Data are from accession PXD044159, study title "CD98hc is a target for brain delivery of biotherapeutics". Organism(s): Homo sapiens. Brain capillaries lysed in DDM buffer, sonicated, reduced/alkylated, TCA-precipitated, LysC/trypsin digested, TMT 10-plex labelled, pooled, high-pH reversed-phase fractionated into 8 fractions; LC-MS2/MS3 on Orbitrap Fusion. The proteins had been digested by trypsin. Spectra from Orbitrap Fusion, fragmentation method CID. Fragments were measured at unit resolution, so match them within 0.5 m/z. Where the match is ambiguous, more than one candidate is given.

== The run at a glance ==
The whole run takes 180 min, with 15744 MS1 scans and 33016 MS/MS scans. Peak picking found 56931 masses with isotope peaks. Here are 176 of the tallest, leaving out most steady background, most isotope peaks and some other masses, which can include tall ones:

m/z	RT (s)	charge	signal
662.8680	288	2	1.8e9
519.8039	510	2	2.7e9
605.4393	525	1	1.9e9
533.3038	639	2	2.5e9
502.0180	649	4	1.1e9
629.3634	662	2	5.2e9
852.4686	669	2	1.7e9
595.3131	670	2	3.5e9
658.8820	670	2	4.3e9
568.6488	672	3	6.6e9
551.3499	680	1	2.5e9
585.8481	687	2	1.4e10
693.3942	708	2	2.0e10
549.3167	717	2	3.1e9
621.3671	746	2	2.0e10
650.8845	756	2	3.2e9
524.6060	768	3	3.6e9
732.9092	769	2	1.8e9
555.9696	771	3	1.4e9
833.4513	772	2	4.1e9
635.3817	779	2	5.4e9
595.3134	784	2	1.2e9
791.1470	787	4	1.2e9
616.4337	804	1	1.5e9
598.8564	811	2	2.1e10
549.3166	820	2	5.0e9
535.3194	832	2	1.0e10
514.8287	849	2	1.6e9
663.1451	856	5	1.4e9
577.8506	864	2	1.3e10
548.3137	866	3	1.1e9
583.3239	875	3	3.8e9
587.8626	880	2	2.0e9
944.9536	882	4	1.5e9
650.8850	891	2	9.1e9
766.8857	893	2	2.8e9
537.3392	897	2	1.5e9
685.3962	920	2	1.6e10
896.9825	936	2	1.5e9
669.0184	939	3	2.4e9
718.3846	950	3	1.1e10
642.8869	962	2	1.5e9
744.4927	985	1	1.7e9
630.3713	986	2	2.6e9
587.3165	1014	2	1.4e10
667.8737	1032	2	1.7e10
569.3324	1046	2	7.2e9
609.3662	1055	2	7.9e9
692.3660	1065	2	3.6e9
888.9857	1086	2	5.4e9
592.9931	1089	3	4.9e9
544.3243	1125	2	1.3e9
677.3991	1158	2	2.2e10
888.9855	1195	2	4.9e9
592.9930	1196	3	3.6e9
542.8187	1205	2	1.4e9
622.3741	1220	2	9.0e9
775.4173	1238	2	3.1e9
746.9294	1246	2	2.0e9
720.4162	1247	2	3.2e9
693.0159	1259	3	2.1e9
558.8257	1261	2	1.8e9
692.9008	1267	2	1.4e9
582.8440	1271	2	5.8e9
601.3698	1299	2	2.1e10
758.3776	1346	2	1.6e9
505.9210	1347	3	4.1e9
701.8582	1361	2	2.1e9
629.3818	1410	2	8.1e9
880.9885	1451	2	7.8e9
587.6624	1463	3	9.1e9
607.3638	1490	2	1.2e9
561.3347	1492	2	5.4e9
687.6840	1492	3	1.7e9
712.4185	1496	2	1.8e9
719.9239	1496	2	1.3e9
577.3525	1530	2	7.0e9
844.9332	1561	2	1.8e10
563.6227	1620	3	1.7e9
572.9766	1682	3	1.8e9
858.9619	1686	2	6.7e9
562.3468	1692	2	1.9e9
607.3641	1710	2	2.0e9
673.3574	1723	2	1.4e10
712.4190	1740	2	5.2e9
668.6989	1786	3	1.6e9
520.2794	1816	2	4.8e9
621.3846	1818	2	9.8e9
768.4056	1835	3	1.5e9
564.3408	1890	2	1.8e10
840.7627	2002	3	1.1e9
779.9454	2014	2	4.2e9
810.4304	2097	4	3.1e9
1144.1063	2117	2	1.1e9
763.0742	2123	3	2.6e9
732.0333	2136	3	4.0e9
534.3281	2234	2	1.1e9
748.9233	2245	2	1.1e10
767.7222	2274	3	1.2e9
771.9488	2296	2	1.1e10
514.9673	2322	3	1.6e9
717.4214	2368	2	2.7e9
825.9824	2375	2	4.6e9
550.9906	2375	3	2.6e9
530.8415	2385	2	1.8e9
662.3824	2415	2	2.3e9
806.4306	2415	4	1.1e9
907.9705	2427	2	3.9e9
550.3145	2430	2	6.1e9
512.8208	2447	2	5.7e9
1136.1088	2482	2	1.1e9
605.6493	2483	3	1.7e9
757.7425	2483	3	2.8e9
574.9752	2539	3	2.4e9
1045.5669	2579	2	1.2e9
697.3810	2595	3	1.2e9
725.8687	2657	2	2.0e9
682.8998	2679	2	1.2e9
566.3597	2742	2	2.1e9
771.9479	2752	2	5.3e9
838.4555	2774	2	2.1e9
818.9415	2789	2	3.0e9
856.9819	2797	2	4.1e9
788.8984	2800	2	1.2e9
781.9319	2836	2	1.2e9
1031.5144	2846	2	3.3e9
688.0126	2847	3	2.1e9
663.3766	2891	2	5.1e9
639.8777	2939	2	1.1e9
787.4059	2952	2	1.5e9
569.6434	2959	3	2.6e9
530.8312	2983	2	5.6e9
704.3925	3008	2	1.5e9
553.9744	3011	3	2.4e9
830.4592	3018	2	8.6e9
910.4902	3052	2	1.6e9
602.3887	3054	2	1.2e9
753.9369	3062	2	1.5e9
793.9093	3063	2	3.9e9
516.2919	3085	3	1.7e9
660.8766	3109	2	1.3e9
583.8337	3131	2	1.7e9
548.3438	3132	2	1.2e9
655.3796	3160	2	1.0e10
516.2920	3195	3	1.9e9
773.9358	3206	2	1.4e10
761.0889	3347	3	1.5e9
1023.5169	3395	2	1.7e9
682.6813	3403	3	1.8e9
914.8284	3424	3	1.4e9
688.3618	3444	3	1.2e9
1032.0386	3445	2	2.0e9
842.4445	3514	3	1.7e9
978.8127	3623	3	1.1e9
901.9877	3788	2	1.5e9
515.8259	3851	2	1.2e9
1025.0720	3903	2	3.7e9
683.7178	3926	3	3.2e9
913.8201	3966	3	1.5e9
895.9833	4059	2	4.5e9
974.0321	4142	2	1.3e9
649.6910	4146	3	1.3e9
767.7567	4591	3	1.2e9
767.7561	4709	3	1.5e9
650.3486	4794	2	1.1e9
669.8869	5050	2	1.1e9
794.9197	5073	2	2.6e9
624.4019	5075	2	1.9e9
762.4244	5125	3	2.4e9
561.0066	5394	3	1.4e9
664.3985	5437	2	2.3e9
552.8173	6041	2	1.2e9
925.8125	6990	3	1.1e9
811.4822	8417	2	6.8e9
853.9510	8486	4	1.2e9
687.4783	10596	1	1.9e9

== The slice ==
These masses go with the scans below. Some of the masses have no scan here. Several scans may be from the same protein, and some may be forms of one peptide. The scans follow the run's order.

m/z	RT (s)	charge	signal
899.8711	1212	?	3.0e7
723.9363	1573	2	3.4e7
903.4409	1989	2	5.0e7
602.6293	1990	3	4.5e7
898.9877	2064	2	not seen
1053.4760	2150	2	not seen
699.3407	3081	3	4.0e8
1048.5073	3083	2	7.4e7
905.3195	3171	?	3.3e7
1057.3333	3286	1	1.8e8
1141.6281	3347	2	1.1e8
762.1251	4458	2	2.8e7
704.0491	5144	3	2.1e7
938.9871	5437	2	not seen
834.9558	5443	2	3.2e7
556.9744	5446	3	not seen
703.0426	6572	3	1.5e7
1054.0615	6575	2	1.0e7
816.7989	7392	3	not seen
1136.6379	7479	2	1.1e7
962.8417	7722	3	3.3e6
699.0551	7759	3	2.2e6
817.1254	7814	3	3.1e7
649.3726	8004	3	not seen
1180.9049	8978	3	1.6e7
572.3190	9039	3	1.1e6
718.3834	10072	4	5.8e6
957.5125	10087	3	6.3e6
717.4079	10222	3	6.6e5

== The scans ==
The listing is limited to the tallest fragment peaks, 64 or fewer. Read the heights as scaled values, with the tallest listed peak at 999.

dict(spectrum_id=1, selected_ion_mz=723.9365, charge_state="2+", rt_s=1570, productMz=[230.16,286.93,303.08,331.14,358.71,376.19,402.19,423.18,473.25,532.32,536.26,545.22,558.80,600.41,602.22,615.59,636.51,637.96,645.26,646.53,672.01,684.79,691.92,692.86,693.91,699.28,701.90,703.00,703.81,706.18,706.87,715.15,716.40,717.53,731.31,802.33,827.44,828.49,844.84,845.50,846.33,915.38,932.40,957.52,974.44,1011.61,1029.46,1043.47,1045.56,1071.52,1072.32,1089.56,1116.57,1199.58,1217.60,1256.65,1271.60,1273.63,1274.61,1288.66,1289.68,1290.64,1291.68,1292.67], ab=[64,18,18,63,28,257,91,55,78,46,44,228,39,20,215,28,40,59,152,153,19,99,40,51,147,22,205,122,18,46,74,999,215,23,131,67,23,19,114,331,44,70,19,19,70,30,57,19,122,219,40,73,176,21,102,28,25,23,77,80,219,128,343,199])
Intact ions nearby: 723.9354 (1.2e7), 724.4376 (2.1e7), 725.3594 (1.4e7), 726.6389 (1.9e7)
Proposed peptide: [+229.1629]-TAAEEALRK[+229.1629] (prob. 99%)
Annotation:
376.19	y1
532.32	y2
645.26	y3
716.40	y4
358.71	y4²⁺
845.50	y5
423.18	y5²⁺
974.44	y6
1045.56	y7
1116.57	y8
558.80	y8²⁺
331.14	b1
402.19	b2
473.25	b3
602.22	b4
731.31	b5
802.33	b6
915.38	b7
1071.52	b8
536.26	b8²⁺
827.44	y5-H2O
957.52	y6-NH3
303.08	a1
715.15	precursor-H2O²⁺
717.53	y4+i
846.33	y5+i
1072.32	b8+i

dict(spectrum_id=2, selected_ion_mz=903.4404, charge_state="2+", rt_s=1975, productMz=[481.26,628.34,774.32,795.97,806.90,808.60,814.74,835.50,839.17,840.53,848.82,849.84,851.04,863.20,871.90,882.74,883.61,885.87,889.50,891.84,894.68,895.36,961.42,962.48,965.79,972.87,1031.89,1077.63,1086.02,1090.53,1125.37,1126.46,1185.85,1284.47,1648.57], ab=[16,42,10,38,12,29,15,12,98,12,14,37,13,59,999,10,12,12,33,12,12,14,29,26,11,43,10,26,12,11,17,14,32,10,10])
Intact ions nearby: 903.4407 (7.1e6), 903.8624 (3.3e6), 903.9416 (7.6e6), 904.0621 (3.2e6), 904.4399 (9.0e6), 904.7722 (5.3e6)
Proposed peptide: [+229.1629]-AC[+57.0215]NC[+57.0215]NLYGTM[+15.9949]K[+229.1629] (prob. 90%)
Annotation: none made

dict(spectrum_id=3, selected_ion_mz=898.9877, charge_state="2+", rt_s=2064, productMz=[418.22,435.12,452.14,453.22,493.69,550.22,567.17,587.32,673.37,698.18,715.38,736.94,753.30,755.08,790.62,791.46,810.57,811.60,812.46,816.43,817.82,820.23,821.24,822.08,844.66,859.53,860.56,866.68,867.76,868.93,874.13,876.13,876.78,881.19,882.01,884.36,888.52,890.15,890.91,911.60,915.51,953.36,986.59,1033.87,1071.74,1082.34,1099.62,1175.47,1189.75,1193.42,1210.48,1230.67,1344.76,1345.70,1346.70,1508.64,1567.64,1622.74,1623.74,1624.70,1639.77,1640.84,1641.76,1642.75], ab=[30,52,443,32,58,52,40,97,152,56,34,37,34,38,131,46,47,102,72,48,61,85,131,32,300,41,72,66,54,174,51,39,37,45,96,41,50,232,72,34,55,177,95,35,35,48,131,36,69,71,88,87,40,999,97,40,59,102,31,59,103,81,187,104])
Proposed peptide: [+229.1629]-K[+229.1629]QEAAIMDYNR (prob. 99%)
Annotation:
452.14	y3
567.17	y4
698.18	y5
953.36	y8
1082.34	y9
1210.48	y10
587.32	b1
715.38	b2
844.66	b3
915.51	b4
986.59	b5
1099.62	b6
1230.67	b7
1345.70	b8
673.37	b8²⁺
1508.64	b9
1622.74	b10
435.12	y3-NH3
1193.42	y10-NH3
816.43	a3
890.15	precursor-H2O²⁺
453.22	y3+i
1346.70	b8+i
1623.74	b10+i

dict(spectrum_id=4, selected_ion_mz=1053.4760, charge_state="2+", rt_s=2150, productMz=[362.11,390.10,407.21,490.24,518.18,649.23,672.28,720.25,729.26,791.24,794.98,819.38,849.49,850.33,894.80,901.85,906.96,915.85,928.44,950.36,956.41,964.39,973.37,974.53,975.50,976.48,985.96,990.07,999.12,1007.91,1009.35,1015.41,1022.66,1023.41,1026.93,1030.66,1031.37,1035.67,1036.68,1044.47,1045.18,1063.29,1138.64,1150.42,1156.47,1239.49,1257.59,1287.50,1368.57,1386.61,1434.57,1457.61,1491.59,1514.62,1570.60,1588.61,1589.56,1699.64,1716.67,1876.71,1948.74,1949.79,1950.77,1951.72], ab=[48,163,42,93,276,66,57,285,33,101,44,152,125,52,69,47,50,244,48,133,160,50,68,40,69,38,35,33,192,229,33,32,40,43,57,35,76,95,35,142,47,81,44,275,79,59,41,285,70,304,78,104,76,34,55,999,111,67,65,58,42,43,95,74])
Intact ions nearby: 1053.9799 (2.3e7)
Proposed peptide: [+229.1629]-C[+57.0215]QPGFHSLTEAGC[+57.0215]RPC[+57.0215] (prob. 99%)
Annotation:
649.23	y5
720.25	y6
950.36	y8
1063.29	y9
1150.42	y10
1287.50	y11
1434.57	y12
1491.59	y13
1588.61	y14
794.98	y14²⁺
1716.67	y15
390.10	b1
518.18	b2
672.28	b4
819.38	b5
956.41	b6
1156.47	b8
1257.59	b9
1386.61	b10
1457.61	b11
729.26	b11²⁺
1514.62	b12
915.85	b14²⁺
964.39	b15²⁺
1570.60	y14-H2O
1699.64	y15-NH3
1138.64	b8-H2O
1239.49	b9-H2O
1368.57	b10-H2O
362.11	a1
490.24	a2
791.24	a5
928.44	a6
1015.41	a7
1044.47	precursor-H2O²⁺
1589.56	y14+i

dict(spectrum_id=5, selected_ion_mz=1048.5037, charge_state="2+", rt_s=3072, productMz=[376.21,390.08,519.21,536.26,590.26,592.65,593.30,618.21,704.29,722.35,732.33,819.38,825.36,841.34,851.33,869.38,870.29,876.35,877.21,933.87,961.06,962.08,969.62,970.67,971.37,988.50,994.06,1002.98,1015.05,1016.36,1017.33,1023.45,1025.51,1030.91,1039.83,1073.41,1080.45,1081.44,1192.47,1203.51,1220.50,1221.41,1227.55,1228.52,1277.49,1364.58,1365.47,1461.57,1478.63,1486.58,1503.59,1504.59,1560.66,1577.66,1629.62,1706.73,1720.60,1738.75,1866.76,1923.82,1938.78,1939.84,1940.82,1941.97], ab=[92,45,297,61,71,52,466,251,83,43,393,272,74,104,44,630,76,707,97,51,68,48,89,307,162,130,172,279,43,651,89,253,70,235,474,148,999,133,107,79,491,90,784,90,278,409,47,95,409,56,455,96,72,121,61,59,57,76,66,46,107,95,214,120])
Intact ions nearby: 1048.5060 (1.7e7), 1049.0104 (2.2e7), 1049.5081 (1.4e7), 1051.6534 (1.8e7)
Proposed peptide: [+229.1629]-C[+57.0215]EVNHFGFGPEGC[+57.0215]K[+229.1629] (prob. 99%)
Annotation:
376.21	y1
536.26	y2
593.30	y3
722.35	y4
819.38	y5
876.35	y6
1023.45	y7
1080.45	y8
1227.55	y9
1364.58	y10
1478.63	y11
1577.66	y12
1706.73	y13
390.08	b1
519.21	b2
618.21	b3
732.33	b4
869.38	b5
1016.36	b6
1073.41	b7
1220.50	b8
1277.49	b9
1503.59	b11
1720.60	b13
1461.57	y11-NH3
851.33	b5-H2O
1203.51	b8-NH3
1486.58	b11-NH3
590.26	a3
841.34	a5
988.50	a6
1192.47	a8
704.29	a4 or y4-H2O
1039.83	precursor-H2O²⁺
870.29	b5+i
877.21	y6+i
1017.33	b6+i
1081.44	y8+i
1221.41	b8+i
1228.52	y9+i
1365.47	y10+i
1504.59	b11+i

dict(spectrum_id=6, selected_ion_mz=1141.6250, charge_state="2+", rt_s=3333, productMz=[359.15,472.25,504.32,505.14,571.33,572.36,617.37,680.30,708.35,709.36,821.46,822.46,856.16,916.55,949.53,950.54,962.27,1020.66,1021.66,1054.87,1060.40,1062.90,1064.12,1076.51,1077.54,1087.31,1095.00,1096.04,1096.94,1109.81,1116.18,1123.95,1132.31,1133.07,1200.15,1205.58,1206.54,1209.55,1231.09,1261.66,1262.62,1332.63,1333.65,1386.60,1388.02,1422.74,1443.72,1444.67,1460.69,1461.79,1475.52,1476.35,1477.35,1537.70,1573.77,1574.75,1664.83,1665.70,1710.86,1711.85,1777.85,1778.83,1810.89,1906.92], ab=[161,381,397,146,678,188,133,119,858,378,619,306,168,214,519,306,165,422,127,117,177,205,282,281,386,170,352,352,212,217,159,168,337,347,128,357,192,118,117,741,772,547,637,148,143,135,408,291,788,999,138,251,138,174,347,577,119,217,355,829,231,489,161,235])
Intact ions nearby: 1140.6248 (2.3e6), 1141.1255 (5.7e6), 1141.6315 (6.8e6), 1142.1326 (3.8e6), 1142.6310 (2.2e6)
Proposed peptide: [+229.1629]-EIVHIQAGQ[+0.9840]C[+57.0215]GNQIGAK[+229.1629] (prob. 60%) / [+229.1629]-EIVHIQAGQC[+57.0215]GNQIGAK[+229.1629] isolated at M+1 (prob. 15%) / [+229.1629]-EIVHIQ[+0.9840]AGQC[+57.0215]GNQIGAK[+229.1629] (prob. 5%)
Annotation, taking the likeliest candidate:
504.32	y3
617.37	y4
916.55	y7
1076.51	y8
1205.58	y9
1262.62	y10
1333.65	y11
1461.79	y12
1574.75	y13
1711.85	y14
1810.89	y15
359.15	b1
472.25	b2
571.33	b3
708.35	b4
821.46	b5
949.53	b6
1020.66	b7
1077.54	b8
1537.70	b12
1665.70	b13
1778.83	b14
1906.92	b16
680.30	a4
1133.07	precursor-H2O²⁺
505.14	y3+i
572.36	b3+i
709.36	b4+i
822.46	b5+i
950.54	b6+i
1021.66	b7+i

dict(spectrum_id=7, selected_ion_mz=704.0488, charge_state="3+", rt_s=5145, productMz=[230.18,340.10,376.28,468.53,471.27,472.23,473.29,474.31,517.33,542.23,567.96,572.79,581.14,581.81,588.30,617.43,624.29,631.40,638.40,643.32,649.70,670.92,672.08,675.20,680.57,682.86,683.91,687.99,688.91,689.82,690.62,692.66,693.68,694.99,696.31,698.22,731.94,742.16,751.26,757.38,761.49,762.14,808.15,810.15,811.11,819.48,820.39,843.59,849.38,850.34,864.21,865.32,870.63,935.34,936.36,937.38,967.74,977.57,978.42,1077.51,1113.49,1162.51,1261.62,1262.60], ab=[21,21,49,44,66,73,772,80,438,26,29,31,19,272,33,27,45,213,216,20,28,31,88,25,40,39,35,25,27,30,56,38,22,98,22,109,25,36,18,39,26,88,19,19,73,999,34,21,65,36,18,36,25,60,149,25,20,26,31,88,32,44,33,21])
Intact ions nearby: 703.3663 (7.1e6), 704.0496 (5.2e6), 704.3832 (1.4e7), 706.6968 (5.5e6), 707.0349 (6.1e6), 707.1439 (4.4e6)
Proposed peptide: [+229.1629]-RLNTFGDEVFNDPK[+229.1629] (prob. 90%)
Annotation:
376.28	y1
473.29	y2
588.30	y3
849.38	y5
1077.51	y7
517.33	b7²⁺
1162.51	b8
581.81	b8²⁺
1261.62	b9
631.40	b9²⁺
762.14	b11²⁺
819.48	b12²⁺
572.79	b8-H2O²⁺
471.27	a2
698.22	precursor-H2O³⁺
474.31	y2+i
850.34	y5+i
1262.60	b9+i

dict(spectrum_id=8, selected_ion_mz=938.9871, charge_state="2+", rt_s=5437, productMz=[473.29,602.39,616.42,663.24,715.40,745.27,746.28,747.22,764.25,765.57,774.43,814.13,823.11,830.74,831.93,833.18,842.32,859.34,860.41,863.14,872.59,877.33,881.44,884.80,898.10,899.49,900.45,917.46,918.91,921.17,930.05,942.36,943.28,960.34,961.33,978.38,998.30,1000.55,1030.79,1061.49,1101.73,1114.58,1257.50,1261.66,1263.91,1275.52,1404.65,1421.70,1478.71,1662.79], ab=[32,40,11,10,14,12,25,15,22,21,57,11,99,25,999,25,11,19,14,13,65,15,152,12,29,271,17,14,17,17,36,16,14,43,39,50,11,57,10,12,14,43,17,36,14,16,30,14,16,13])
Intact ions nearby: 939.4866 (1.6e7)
Proposed peptide: TLPSGC[+57.0215]FNTPSIEK[+229.1629]P (prob. 99%)
Annotation:
473.29	y2
602.39	y3
715.40	y4
899.49	y6
1000.55	y7
1114.58	y8
1261.66	y9
831.93	y13²⁺
877.33	b8
978.38	b9
1275.52	b12
774.43	y12-H2O²⁺
823.11	y13-H2O²⁺
746.28	b7-NH3
960.34	b9-H2O
881.44	y6-H2O or b14²⁺
930.05	precursor-H2O²⁺
747.22	b7-NH3+i
900.45	y6+i

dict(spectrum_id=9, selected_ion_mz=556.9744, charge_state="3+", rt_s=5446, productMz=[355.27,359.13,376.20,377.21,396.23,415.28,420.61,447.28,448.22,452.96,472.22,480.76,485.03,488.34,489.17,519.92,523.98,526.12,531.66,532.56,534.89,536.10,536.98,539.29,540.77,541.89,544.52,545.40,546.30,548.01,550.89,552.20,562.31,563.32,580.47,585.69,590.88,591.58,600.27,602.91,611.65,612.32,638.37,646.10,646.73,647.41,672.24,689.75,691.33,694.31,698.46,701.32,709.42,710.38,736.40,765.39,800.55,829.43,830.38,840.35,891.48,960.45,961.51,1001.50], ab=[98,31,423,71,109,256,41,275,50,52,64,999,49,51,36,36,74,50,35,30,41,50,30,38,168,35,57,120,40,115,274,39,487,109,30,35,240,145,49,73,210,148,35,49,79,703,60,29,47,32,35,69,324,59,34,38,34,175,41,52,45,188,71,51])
Proposed peptide: [+229.1629]-ELTQQMFDAK[+229.1629] (prob. 99%)
Annotation:
376.20	y1
447.28	y2
562.31	y3
709.42	y4
355.27	y4²⁺
840.35	y5
472.22	b2
701.32	b4
829.43	b5
415.28	b5²⁺
960.45	b6
480.76	b6²⁺
611.65	b8²⁺
647.41	b9²⁺
691.33	y4-H2O
545.40	b7-H2O²⁺ or a3
550.89	precursor-H2O³⁺
377.21	y1+i
448.22	y2+i
563.32	y3+i
710.38	y4+i
830.38	b5+i
961.51	b6+i

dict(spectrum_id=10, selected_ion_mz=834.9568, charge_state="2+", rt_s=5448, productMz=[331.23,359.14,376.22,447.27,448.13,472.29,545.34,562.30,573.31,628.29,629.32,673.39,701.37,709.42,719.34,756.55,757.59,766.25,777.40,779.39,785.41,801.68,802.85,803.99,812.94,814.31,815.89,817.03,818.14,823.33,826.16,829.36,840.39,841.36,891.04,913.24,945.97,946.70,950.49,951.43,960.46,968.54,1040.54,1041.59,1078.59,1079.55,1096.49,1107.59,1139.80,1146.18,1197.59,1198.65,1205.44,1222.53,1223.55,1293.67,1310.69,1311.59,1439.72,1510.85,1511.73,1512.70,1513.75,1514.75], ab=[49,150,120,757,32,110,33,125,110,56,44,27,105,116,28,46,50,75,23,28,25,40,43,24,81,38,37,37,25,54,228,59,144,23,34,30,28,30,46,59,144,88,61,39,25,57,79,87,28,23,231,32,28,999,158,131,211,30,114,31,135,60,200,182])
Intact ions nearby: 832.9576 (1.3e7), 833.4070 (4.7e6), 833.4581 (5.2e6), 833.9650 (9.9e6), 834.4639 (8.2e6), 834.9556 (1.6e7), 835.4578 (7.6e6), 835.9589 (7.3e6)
Same neutral mass as scan 9, at another charge and at about the same time. The peaks in common include scan 9's b4, b5, b6, y1, y2, y3, y4 and y5.
Proposed peptide: [+229.1629]-ELTQQMFDAK[+229.1629] (prob. 99%)
Annotation:
376.22	y1
447.27	y2
562.30	y3
709.42	y4
840.39	y5
968.54	y6
1096.49	y7
1197.59	y8
1310.69	y9
359.14	b1
472.29	b2
573.31	b3
701.37	b4
829.36	b5
960.46	b6
1107.59	b7
1222.53	b8
823.33	y5-NH3
950.49	y6-H2O
951.43	y6-NH3
1078.59	y7-H2O
1205.44	b8-NH3
331.23	a1
673.39	a4
1293.67	b9 or y9-NH3
826.16	precursor-H2O²⁺
448.13	y2+i
841.36	y5+i
1198.65	y8+i
1223.55	b8+i
1311.59	y9+i

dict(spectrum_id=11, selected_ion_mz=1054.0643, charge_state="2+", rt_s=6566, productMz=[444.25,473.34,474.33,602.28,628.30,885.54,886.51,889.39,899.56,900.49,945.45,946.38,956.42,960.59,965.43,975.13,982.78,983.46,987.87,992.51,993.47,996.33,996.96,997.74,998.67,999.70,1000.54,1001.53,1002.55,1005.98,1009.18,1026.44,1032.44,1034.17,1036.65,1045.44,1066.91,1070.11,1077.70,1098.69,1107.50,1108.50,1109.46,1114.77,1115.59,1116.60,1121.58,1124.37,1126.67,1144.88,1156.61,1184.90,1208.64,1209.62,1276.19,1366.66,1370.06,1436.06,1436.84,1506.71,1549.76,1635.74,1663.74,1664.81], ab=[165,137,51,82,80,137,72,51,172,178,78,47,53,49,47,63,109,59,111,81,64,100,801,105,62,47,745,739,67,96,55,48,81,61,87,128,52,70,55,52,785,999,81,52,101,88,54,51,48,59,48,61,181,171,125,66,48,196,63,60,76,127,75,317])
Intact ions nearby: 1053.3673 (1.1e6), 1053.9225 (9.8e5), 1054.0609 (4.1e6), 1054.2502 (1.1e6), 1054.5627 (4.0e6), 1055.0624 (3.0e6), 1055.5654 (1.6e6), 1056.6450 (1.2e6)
Against scan 8, the neutral mass is about 230.15 Da heavier. Recurring here: that scan's y2, y3, y6 and y7. Shifted by that mass: that scan's b8 to 1107.50, b9 to 1208.64.
Proposed peptide: [+229.1629]-TLPSGC[+57.0215]FN[+0.9840]TPSIEK[+229.1629]P (prob. 99%)
Annotation:
473.34	y2
602.28	y3
899.56	y6
1000.54	y7
1115.59	y8
1663.74	y13
444.25	b2
628.30	b4
992.51	b7
1107.50	b8
1208.64	b9
996.96	b14²⁺
983.46	y7-NH3
1549.76	y12-NH3
474.33	y2+i
993.47	b7+i
1116.60	y8+i
1209.62	b9+i

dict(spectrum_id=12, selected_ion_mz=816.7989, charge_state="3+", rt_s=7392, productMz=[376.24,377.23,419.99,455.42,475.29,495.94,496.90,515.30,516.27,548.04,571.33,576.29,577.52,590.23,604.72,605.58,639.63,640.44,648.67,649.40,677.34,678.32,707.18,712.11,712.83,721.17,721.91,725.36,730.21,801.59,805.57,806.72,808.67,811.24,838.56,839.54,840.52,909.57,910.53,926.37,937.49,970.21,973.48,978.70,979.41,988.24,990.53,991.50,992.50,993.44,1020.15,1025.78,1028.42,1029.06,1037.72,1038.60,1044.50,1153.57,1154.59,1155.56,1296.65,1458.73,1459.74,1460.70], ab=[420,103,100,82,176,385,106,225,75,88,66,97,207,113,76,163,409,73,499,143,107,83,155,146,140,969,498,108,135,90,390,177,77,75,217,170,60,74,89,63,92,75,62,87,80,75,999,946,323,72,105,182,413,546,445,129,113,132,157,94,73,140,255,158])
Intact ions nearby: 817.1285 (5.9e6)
Proposed peptide: [+229.1629]-VSVPLIAQGNSYPSETTVK[+229.1629] (prob. 99%)
Annotation:
376.24	y1
475.29	y2
576.29	y3
677.34	y4
990.53	y7
495.94	y7²⁺
1153.57	y8
577.52	y8²⁺
515.30	b3
725.36	b5
838.56	b6
419.99	b6²⁺
909.57	b7
455.42	b7²⁺
1037.72	b8
548.04	b9²⁺
604.72	b10²⁺
648.67	b11²⁺
1458.73	b12
730.21	b12²⁺
937.49	b16²⁺
973.48	y7-NH3
639.63	b11-H2O²⁺
721.17	b12-H2O²⁺
978.70	b17-H2O²⁺
377.23	y1+i
516.27	b3+i
1038.60	b8+i

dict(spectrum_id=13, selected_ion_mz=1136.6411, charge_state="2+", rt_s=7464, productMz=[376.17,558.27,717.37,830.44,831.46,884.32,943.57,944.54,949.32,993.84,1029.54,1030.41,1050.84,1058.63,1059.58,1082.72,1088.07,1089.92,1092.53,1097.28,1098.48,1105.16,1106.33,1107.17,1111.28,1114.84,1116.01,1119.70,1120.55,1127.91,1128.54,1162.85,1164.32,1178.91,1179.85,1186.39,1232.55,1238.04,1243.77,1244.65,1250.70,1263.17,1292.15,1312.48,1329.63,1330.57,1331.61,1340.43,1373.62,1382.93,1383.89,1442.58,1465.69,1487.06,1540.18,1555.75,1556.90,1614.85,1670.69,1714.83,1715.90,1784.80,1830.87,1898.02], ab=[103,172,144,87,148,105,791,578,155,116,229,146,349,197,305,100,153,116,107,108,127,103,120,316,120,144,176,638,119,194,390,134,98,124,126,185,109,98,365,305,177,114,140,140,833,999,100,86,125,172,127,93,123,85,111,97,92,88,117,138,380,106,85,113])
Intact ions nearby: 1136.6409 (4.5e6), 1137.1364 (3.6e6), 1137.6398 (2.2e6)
Proposed peptide: [+229.1629]-GRDTLQEANDILNNLK[+229.1629] (prob. 99%)
Annotation:
376.17	y1
717.37	y4
830.44	y5
943.57	y6
1058.63	y7
1243.77	y9
1714.83	y13
558.27	b3
1029.54	b7
1329.63	b10
1442.58	b11
1555.75	b12
1127.91	precursor-H2O²⁺
1128.54	precursor-NH3²⁺
944.54	y6+i
1030.41	b7+i
1244.65	y9+i
1556.90	b12+i

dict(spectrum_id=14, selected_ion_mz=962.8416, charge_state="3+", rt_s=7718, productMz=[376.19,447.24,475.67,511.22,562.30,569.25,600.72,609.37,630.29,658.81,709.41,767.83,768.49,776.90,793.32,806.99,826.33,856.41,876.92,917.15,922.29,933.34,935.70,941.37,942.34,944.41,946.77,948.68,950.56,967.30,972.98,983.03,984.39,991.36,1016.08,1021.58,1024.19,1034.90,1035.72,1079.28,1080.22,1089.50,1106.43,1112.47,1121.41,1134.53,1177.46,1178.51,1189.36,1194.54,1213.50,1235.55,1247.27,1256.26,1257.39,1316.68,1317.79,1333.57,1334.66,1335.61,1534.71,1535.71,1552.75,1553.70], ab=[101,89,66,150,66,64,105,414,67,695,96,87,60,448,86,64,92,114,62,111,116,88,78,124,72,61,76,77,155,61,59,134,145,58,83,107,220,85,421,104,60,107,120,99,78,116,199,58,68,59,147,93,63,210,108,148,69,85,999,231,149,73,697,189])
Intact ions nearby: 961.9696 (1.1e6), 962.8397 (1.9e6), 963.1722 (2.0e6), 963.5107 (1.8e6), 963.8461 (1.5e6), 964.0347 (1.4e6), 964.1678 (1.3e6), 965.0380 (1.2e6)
Relative to scan 9, the neutral mass is about 1217.60 Da heavier. Recurring here: that scan's y1, y2, y3 and y4. Shifted by that mass, divided by the ion's charge: that scan's b6²⁺ to 1089.50 (b17²⁺ here), b9²⁺ to 1256.26 (b20²⁺ here).
Proposed peptide: [+229.1629]-GSQQYR[+0.9840]ALTVPELTQQM[+15.9949]FDAK[+229.1629] (prob. 90%)
Annotation:
376.19	y1
447.24	y2
562.30	y3
709.41	y4
856.41	y5
984.39	y6
1112.47	y7
1213.50	y8
1552.75	y11
776.90	y11²⁺
826.33	y12²⁺
876.92	y13²⁺
630.29	b4
793.32	b5
950.56	b6
475.67	b6²⁺
1021.58	b7
511.22	b7²⁺
1134.53	b8
1235.55	b9
1334.66	b10
1016.08	b16²⁺
1089.50	b17²⁺
1256.26	b20²⁺
1534.71	y11-H2O
767.83	y11-H2O²⁺
609.37	b9-H2O²⁺
1316.68	b10-H2O
658.81	b10-H2O²⁺
1247.27	b20-H2O²⁺
933.34	y14²⁺ or b6-NH3
1317.79	b10-H2O+i
1335.61	b10+i
1553.70	y11+i

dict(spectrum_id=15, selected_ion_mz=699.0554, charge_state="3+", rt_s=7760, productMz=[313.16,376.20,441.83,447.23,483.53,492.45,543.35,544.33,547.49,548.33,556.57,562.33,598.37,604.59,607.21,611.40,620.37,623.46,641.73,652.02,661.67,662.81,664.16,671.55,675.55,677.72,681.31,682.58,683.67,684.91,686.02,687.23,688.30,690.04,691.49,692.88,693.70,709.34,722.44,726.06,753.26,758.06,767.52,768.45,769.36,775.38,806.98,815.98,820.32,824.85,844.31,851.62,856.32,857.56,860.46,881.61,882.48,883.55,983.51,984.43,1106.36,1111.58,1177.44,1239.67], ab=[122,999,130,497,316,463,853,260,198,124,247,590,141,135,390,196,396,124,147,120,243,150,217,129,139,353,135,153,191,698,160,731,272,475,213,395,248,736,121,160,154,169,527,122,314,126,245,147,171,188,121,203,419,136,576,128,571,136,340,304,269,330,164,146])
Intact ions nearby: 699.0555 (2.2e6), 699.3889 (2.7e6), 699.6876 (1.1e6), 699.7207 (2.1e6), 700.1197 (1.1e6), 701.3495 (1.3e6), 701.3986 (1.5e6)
Relative to scan 9, this peptide measures about 426.24 Da heavier. Recurring here: scan 9's y1, y2, y3 and y4. Shifted by that mass, divided by the ion's charge: that scan's b8²⁺ to 824.85 (b12²⁺ here), b9²⁺ to 860.46 (b13²⁺ here).
Proposed peptide: [+229.1629]-LTVPELTQQM[+15.9949]FDAK[+229.1629] (prob. 99%)
Annotation:
376.20	y1
447.23	y2
562.33	y3
709.34	y4
856.32	y5
984.43	y6
607.21	y8²⁺
543.35	b3
769.36	b5
882.48	b6
983.51	b7
492.45	b7²⁺
1111.58	b8
1239.67	b9
620.37	b9²⁺
767.52	b11²⁺
824.85	b12²⁺
860.46	b13²⁺
598.37	y8-H2O²⁺
611.40	b9-H2O²⁺
684.91	b10-H2O²⁺
815.98	b12-H2O²⁺
556.57	b8²⁺ or y7²⁺
544.33	b3+i
883.55	b6+i

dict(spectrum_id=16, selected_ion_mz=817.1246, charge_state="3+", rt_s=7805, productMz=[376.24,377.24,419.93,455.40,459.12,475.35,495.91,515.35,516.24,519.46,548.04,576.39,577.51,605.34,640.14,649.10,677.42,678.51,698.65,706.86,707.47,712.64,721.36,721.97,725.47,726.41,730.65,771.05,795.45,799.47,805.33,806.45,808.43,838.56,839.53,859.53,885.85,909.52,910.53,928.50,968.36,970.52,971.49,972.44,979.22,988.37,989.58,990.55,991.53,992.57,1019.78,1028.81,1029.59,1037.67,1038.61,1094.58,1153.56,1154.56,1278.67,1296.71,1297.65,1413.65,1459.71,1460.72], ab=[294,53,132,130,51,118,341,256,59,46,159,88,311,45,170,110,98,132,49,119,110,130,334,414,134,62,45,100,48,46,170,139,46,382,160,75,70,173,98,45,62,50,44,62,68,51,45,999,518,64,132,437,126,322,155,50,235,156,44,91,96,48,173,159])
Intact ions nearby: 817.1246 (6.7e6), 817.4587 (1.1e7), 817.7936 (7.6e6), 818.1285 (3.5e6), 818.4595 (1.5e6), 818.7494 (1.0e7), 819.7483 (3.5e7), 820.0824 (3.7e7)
Compared with scan 12, the neutral mass is about 0.98 Da heavier. The peaks in common include that scan's y1, y2, y3, y4, y7, y7²⁺, y8 and y8²⁺.
Proposed peptide: [+229.1629]-VSVPLIAQGN[+0.9840]SYPSETTVK[+229.1629] (prob. 85%) / [+229.1629]-VSVPLIAQ[+0.9840]GNSYPSETTVK[+229.1629] (prob. 15%)
Annotation, taking the likeliest candidate:
376.24	y1
475.35	y2
576.39	y3
677.42	y4
990.55	y7
495.91	y7²⁺
1153.56	y8
577.51	y8²⁺
678.51	y10²⁺
706.86	y11²⁺
771.05	y12²⁺
515.35	b3
725.47	b5
838.56	b6
419.93	b6²⁺
909.52	b7
455.40	b7²⁺
1094.58	b9
548.04	b9²⁺
605.34	b10²⁺
1296.71	b11
649.10	b11²⁺
1459.71	b12
730.65	b12²⁺
972.44	y7-H2O
707.47	b5-H2O
1278.67	b11-H2O
721.36	b12-H2O²⁺
928.50	b16-H2O²⁺
979.22	b17-H2O²⁺
1028.81	b18-H2O²⁺
1037.67	b8 or b18²⁺
377.24	y1+i
516.24	b3+i
726.41	b5+i
839.53	b6+i
910.53	b7+i
991.53	y7+i
1154.56	y8+i
1460.72	b12+i

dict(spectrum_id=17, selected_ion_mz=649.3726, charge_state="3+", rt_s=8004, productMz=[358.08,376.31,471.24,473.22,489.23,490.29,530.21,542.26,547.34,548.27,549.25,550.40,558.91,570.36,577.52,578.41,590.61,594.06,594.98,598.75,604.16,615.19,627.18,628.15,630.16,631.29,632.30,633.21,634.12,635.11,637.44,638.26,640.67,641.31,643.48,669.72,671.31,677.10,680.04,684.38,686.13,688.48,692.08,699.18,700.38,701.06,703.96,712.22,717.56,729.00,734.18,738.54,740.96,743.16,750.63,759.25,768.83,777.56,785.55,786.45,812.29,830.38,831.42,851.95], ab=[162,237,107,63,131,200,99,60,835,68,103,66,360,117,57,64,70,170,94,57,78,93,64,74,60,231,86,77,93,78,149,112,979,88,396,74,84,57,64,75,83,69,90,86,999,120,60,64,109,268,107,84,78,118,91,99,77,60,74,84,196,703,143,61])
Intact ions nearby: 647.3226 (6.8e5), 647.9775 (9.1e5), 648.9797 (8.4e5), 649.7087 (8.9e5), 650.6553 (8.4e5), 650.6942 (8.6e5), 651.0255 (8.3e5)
Proposed peptide: [+229.1629]-GDVESIPIM[+15.9949]LVGNK[+229.1629] (prob. 99%)
Annotation:
376.31	y1
490.29	y2
547.34	y3
558.91	y8²⁺
700.38	b11²⁺
729.00	b12²⁺
830.38	b6 or y13²⁺
643.48	precursor-H2O³⁺
548.27	y3+i

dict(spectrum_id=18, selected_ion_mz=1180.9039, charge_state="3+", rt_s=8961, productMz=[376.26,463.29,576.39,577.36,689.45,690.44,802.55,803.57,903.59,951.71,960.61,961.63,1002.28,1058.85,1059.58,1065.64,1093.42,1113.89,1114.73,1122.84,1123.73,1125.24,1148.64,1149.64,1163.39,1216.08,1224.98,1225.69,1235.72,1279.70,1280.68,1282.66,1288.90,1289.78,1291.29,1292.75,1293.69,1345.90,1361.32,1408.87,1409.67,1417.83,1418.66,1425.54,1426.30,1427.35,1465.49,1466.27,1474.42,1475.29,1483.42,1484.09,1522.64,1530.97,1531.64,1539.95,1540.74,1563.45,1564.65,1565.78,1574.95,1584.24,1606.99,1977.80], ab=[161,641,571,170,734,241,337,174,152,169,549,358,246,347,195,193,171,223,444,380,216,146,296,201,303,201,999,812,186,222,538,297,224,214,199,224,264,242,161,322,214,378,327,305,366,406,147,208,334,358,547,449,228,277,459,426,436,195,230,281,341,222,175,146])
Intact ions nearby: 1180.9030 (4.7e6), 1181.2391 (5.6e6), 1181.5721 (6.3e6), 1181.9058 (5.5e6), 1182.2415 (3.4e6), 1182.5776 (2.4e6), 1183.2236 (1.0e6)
Proposed peptide: EAESC[+57.0215]DC[+57.0215]LQGFQLTHSLGGGTGSGMGTLLISK[+229.1629] (prob. 50%) / EAESC[+57.0215]DC[+57.0215]LQGFQLTHSLGGGTGSGMGTLLLSK[+229.1629] (prob. 50%)
Annotation, taking the likeliest candidate:
376.26	y1
463.29	y2
576.39	y3
689.45	y4
802.55	y5
903.59	y6
960.61	y7
1148.64	y9
1235.72	y10
1292.75	y11
951.71	y18²⁺
1002.28	y19²⁺
1058.85	y20²⁺
1122.84	y21²⁺
1224.98	y23²⁺
1288.90	y24²⁺
1093.42	b9
1425.54	b12
1125.24	b21²⁺
1225.69	b24²⁺
1291.29	b25²⁺
1539.95	b30²⁺
1279.70	y24-H2O²⁺
1361.32	b27-H2O²⁺
1417.83	b28-H2O²⁺
1530.97	b30-H2O²⁺
577.36	y3+i
690.44	y4+i
803.57	y5+i
961.63	y7+i
1149.64	y9+i

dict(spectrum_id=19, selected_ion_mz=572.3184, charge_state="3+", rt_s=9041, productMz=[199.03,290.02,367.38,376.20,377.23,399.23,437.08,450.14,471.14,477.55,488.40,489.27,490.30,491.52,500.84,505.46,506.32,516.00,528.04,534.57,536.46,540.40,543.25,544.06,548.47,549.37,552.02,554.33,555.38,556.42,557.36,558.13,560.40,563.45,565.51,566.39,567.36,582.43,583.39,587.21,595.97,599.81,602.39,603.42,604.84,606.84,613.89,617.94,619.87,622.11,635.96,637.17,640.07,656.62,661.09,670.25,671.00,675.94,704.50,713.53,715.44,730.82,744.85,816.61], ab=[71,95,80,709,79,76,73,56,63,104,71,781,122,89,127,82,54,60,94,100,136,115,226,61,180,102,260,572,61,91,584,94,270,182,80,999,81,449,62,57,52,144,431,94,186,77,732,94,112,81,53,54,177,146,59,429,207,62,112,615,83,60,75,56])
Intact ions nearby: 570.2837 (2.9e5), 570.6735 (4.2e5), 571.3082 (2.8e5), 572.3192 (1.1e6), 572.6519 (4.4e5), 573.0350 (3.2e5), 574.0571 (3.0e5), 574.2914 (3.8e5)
Proposed peptide: C[+57.0215]EFDPLHTLLLK[+229.1629] (prob. 99%)
Annotation:
376.20	y1
489.27	y2
602.39	y3
715.44	y4
816.61	y5
477.55	y6²⁺
582.43	y8²⁺
640.07	y9²⁺
713.53	y10²⁺
290.02	b2
437.08	b3
552.02	b4
450.14	b7²⁺
500.84	b8²⁺
557.36	b9²⁺
613.89	b10²⁺
670.25	b11²⁺
604.84	b10-H2O²⁺
566.39	precursor-H2O³⁺
377.23	y1+i
490.30	y2+i
603.42	y3+i

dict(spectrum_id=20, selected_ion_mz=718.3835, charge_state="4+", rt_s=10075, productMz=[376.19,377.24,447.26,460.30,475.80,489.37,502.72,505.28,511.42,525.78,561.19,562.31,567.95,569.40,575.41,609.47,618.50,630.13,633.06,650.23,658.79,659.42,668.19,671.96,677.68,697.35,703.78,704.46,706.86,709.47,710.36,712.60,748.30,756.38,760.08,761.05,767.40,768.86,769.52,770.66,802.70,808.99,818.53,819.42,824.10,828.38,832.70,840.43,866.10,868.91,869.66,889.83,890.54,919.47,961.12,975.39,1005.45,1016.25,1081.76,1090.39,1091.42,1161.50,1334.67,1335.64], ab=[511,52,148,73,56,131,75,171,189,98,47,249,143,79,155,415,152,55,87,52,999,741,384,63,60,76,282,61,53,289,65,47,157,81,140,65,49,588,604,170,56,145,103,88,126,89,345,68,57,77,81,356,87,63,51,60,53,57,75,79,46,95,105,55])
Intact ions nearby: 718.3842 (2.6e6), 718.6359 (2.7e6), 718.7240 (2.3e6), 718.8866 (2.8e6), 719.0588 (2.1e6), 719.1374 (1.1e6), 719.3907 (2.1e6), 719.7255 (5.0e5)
Proposed peptide: [+229.1629]-GSQQYR[+0.9840]ALTVPELTQQMFDAK[+229.1629] (prob. 35%) / [+229.1629]-GSQQ[+0.9840]YRALTVPELTQQMFDAK[+229.1629] (prob. 30%) / [+229.1629]-GSQ[+0.9840]QYRALTVPELTQQMFDAK[+229.1629] (prob. 25%)
Annotation, taking the likeliest candidate:
376.19	y1
447.26	y2
562.31	y3
709.47	y4
840.43	y5
768.86	y11²⁺
818.53	y12²⁺
868.91	y13²⁺
961.12	y15²⁺
511.42	b7²⁺
567.95	b8²⁺
618.50	b9²⁺
1334.67	b10
668.19	b10²⁺
1016.25	b16²⁺
1081.76	b17²⁺
760.08	y11-H2O²⁺
658.79	b10-H2O²⁺
828.38	b13-H2O²⁺
377.24	y1+i
710.36	y4+i
1335.64	b10+i

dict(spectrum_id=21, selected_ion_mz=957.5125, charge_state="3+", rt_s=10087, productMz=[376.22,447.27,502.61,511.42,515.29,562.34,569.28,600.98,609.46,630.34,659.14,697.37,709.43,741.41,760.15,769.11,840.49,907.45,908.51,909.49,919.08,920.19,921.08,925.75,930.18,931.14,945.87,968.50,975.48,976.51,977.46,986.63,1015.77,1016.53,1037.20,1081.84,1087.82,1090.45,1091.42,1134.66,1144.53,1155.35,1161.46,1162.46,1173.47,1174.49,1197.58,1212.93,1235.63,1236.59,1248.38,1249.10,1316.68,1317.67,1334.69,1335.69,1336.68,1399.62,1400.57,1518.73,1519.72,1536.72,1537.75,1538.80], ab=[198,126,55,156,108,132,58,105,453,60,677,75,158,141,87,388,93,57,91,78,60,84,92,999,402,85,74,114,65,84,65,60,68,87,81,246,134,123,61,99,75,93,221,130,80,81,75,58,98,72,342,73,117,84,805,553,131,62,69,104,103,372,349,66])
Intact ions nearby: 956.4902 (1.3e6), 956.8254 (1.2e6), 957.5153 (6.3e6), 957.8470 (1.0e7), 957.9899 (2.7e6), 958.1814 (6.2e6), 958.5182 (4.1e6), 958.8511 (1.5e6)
Relative to scan 14, the neutral mass is about 15.99 Da lighter. The peaks in common include that scan's b8, b9, b10, b16²⁺, y1, y2, y3 and y4. Moved by the same mass, divided by the ion's charge: that scan's b17²⁺ to 1081.84, b20²⁺ to 1248.38, y5 to 840.49, y6 to 968.50, y8 to 1197.58.
Proposed peptide: [+229.1629]-GSQQYR[+0.9840]ALTVPELTQQMFDAK[+229.1629] (prob. 85%)
Annotation:
376.22	y1
447.27	y2
562.34	y3
709.43	y4
840.49	y5
968.50	y6
1197.58	y8
1536.72	y11
769.11	y11²⁺
925.75	y14²⁺
1249.10	y19²⁺
630.34	b4
511.42	b7²⁺
1134.66	b8
1235.63	b9
1334.69	b10
1016.53	b16²⁺
1081.84	b17²⁺
1155.35	b18²⁺
1248.38	b20²⁺
1518.73	y11-H2O
1316.68	b10-H2O
1236.59	b9+i
1317.67	b10-H2O+i
1335.69	b10+i
1519.72	y11-H2O+i
1537.75	y11+i

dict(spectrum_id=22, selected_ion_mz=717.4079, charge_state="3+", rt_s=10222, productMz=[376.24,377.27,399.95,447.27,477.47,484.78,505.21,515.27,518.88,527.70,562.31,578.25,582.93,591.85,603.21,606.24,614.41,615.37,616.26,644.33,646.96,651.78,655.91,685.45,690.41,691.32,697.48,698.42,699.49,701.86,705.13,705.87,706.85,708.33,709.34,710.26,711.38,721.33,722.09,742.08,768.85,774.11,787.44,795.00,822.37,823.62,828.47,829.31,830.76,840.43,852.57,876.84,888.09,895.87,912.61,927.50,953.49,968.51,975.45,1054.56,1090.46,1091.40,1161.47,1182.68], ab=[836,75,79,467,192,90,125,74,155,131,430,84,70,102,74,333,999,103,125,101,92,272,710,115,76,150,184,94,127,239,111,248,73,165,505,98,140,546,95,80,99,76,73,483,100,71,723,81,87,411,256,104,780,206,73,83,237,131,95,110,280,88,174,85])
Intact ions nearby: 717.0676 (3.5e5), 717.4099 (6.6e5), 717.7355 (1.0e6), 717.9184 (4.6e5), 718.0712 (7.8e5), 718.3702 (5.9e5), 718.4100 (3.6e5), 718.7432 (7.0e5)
Relative to scan 9, the neutral mass is about 481.30 Da heavier. The peaks in common include scan 9's y1, y2, y3 and y4. Shifted by that mass, divided by the ion's charge: scan 9's b2 to 953.49 (b7 here), b4 to 1182.68 (b9 here), b6²⁺ to 721.33 (b11²⁺ here), b8²⁺ to 852.57 (b13²⁺ here), b9²⁺ to 888.09 (b14²⁺ here).
Proposed peptide: [+229.1629]-ALTVPELTQQMFDAK[+229.1629] (prob. 90%)
Annotation:
376.24	y1
447.27	y2
562.31	y3
709.34	y4
968.51	y6
484.78	y6²⁺
768.85	y11²⁺
515.27	b3
614.41	b4
711.38	b5
953.49	b7
477.47	b7²⁺
1054.56	b8
527.70	b8²⁺
1182.68	b9
591.85	b9²⁺
721.33	b11²⁺
795.00	b12²⁺
852.57	b13²⁺
888.09	b14²⁺
691.32	y4-H2O
518.88	b8-H2O²⁺
582.93	b9-H2O²⁺
646.96	b10-H2O²⁺ or y9-H2O²⁺
655.91	y9²⁺ or b10²⁺
822.37	y5-H2O or b6-H2O
840.43	y5 or b6
377.27	y1+i
615.37	b4+i
710.26	y4+i

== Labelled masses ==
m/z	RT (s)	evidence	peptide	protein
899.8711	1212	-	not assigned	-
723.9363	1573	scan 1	[+229.1629]-TAAEEALRK[+229.1629]	LAMC1
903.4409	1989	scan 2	[+229.1629]-AC[+57.0215]NC[+57.0215]NLYGTM[+15.9949]K[+229.1629]	LAMC1
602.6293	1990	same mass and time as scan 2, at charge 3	[+229.1629]-AC[+57.0215]NC[+57.0215]NLYGTM[+15.9949]K[+229.1629]	LAMC1
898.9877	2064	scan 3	[+229.1629]-K[+229.1629]QEAAIMDYNR	LAMC1
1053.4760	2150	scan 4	[+229.1629]-C[+57.0215]QPGFHSLTEAGC[+57.0215]RPC[+57.0215]	LAMC1
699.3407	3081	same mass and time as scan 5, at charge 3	[+229.1629]-C[+57.0215]EVNHFGFGPEGC[+57.0215]K[+229.1629]	LAMC1
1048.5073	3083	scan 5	[+229.1629]-C[+57.0215]EVNHFGFGPEGC[+57.0215]K[+229.1629]	LAMC1
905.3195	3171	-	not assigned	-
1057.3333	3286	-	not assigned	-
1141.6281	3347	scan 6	[+229.1629]-EIVHIQAGQ[+0.9840]C[+57.0215]GNQIGAK[+229.1629] (modification uncertain)	TUBB4B (or a close relative)
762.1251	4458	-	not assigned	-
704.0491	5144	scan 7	[+229.1629]-RLNTFGDEVFNDPK[+229.1629]	LAMC1
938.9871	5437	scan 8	TLPSGC[+57.0215]FNTPSIEK[+229.1629]P	LAMC1
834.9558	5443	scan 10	[+229.1629]-ELTQQMFDAK[+229.1629]	TUBB4B (or a close relative)
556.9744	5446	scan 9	[+229.1629]-ELTQQMFDAK[+229.1629]	TUBB4B (or a close relative)
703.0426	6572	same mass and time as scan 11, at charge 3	[+229.1629]-TLPSGC[+57.0215]FN[+0.9840]TPSIEK[+229.1629]P	LAMC1
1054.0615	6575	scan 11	[+229.1629]-TLPSGC[+57.0215]FN[+0.9840]TPSIEK[+229.1629]P	LAMC1
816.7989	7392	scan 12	[+229.1629]-VSVPLIAQGNSYPSETTVK[+229.1629]	LAMC1
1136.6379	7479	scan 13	[+229.1629]-GRDTLQEANDILNNLK[+229.1629]	LAMC1
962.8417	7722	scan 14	[+229.1629]-GSQQYR[+0.9840]ALTVPELTQQM[+15.9949]FDAK[+229.1629]	TUBB4B (or a close relative)
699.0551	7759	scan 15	[+229.1629]-LTVPELTQQM[+15.9949]FDAK[+229.1629]	TUBB4B (or a close relative)
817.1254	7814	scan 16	[+229.1629]-VSVPLIAQGN[+0.9840]SYPSETTVK[+229.1629] (site uncertain)	LAMC1
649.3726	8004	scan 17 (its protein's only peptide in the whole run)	[+229.1629]-GDVESIPIM[+15.9949]LVGNK[+229.1629]	DIRAS2 (rests on one peptide)
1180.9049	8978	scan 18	EAESC[+57.0215]DC[+57.0215]LQGFQLTHSLGGGTGSGMGTLLISK[+229.1629] (I or L uncertain)	TUBB4B (or a close relative)
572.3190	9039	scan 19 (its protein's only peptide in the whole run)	C[+57.0215]EFDPLHTLLLK[+229.1629]	COBLL1 (rests on one peptide)
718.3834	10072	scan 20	[+229.1629]-GSQQYR[+0.9840]ALTVPELTQQMFDAK[+229.1629] (site uncertain)	TUBB4B (or a close relative)
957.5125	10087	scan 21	[+229.1629]-GSQQYR[+0.9840]ALTVPELTQQMFDAK[+229.1629]	TUBB4B (or a close relative)
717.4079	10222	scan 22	[+229.1629]-ALTVPELTQQMFDAK[+229.1629]	TUBB4B (or a close relative)

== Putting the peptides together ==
- Scans 1, 2, 3, 4, 5, 7, 8, 11, 12, 13 and 16: 9 peptides of Laminin subunit gamma-1 (LAMC1, P11047). These scans cover residues 255-268, 430-445, 604-622, 883-893, 968-981, 1356-1371, 1382-1390, 1567-1577 and 1595-1609 of its 1609 residues.
- Scans 6, 9, 10, 14, 15, 18, 20, 21 and 22: 6 peptides of Tubulin beta-4B chain (TUBB4B, P68371). These scans cover residues 3-19, 123-154 and 277-297 of its 445 residues. Each could also come from a close relative.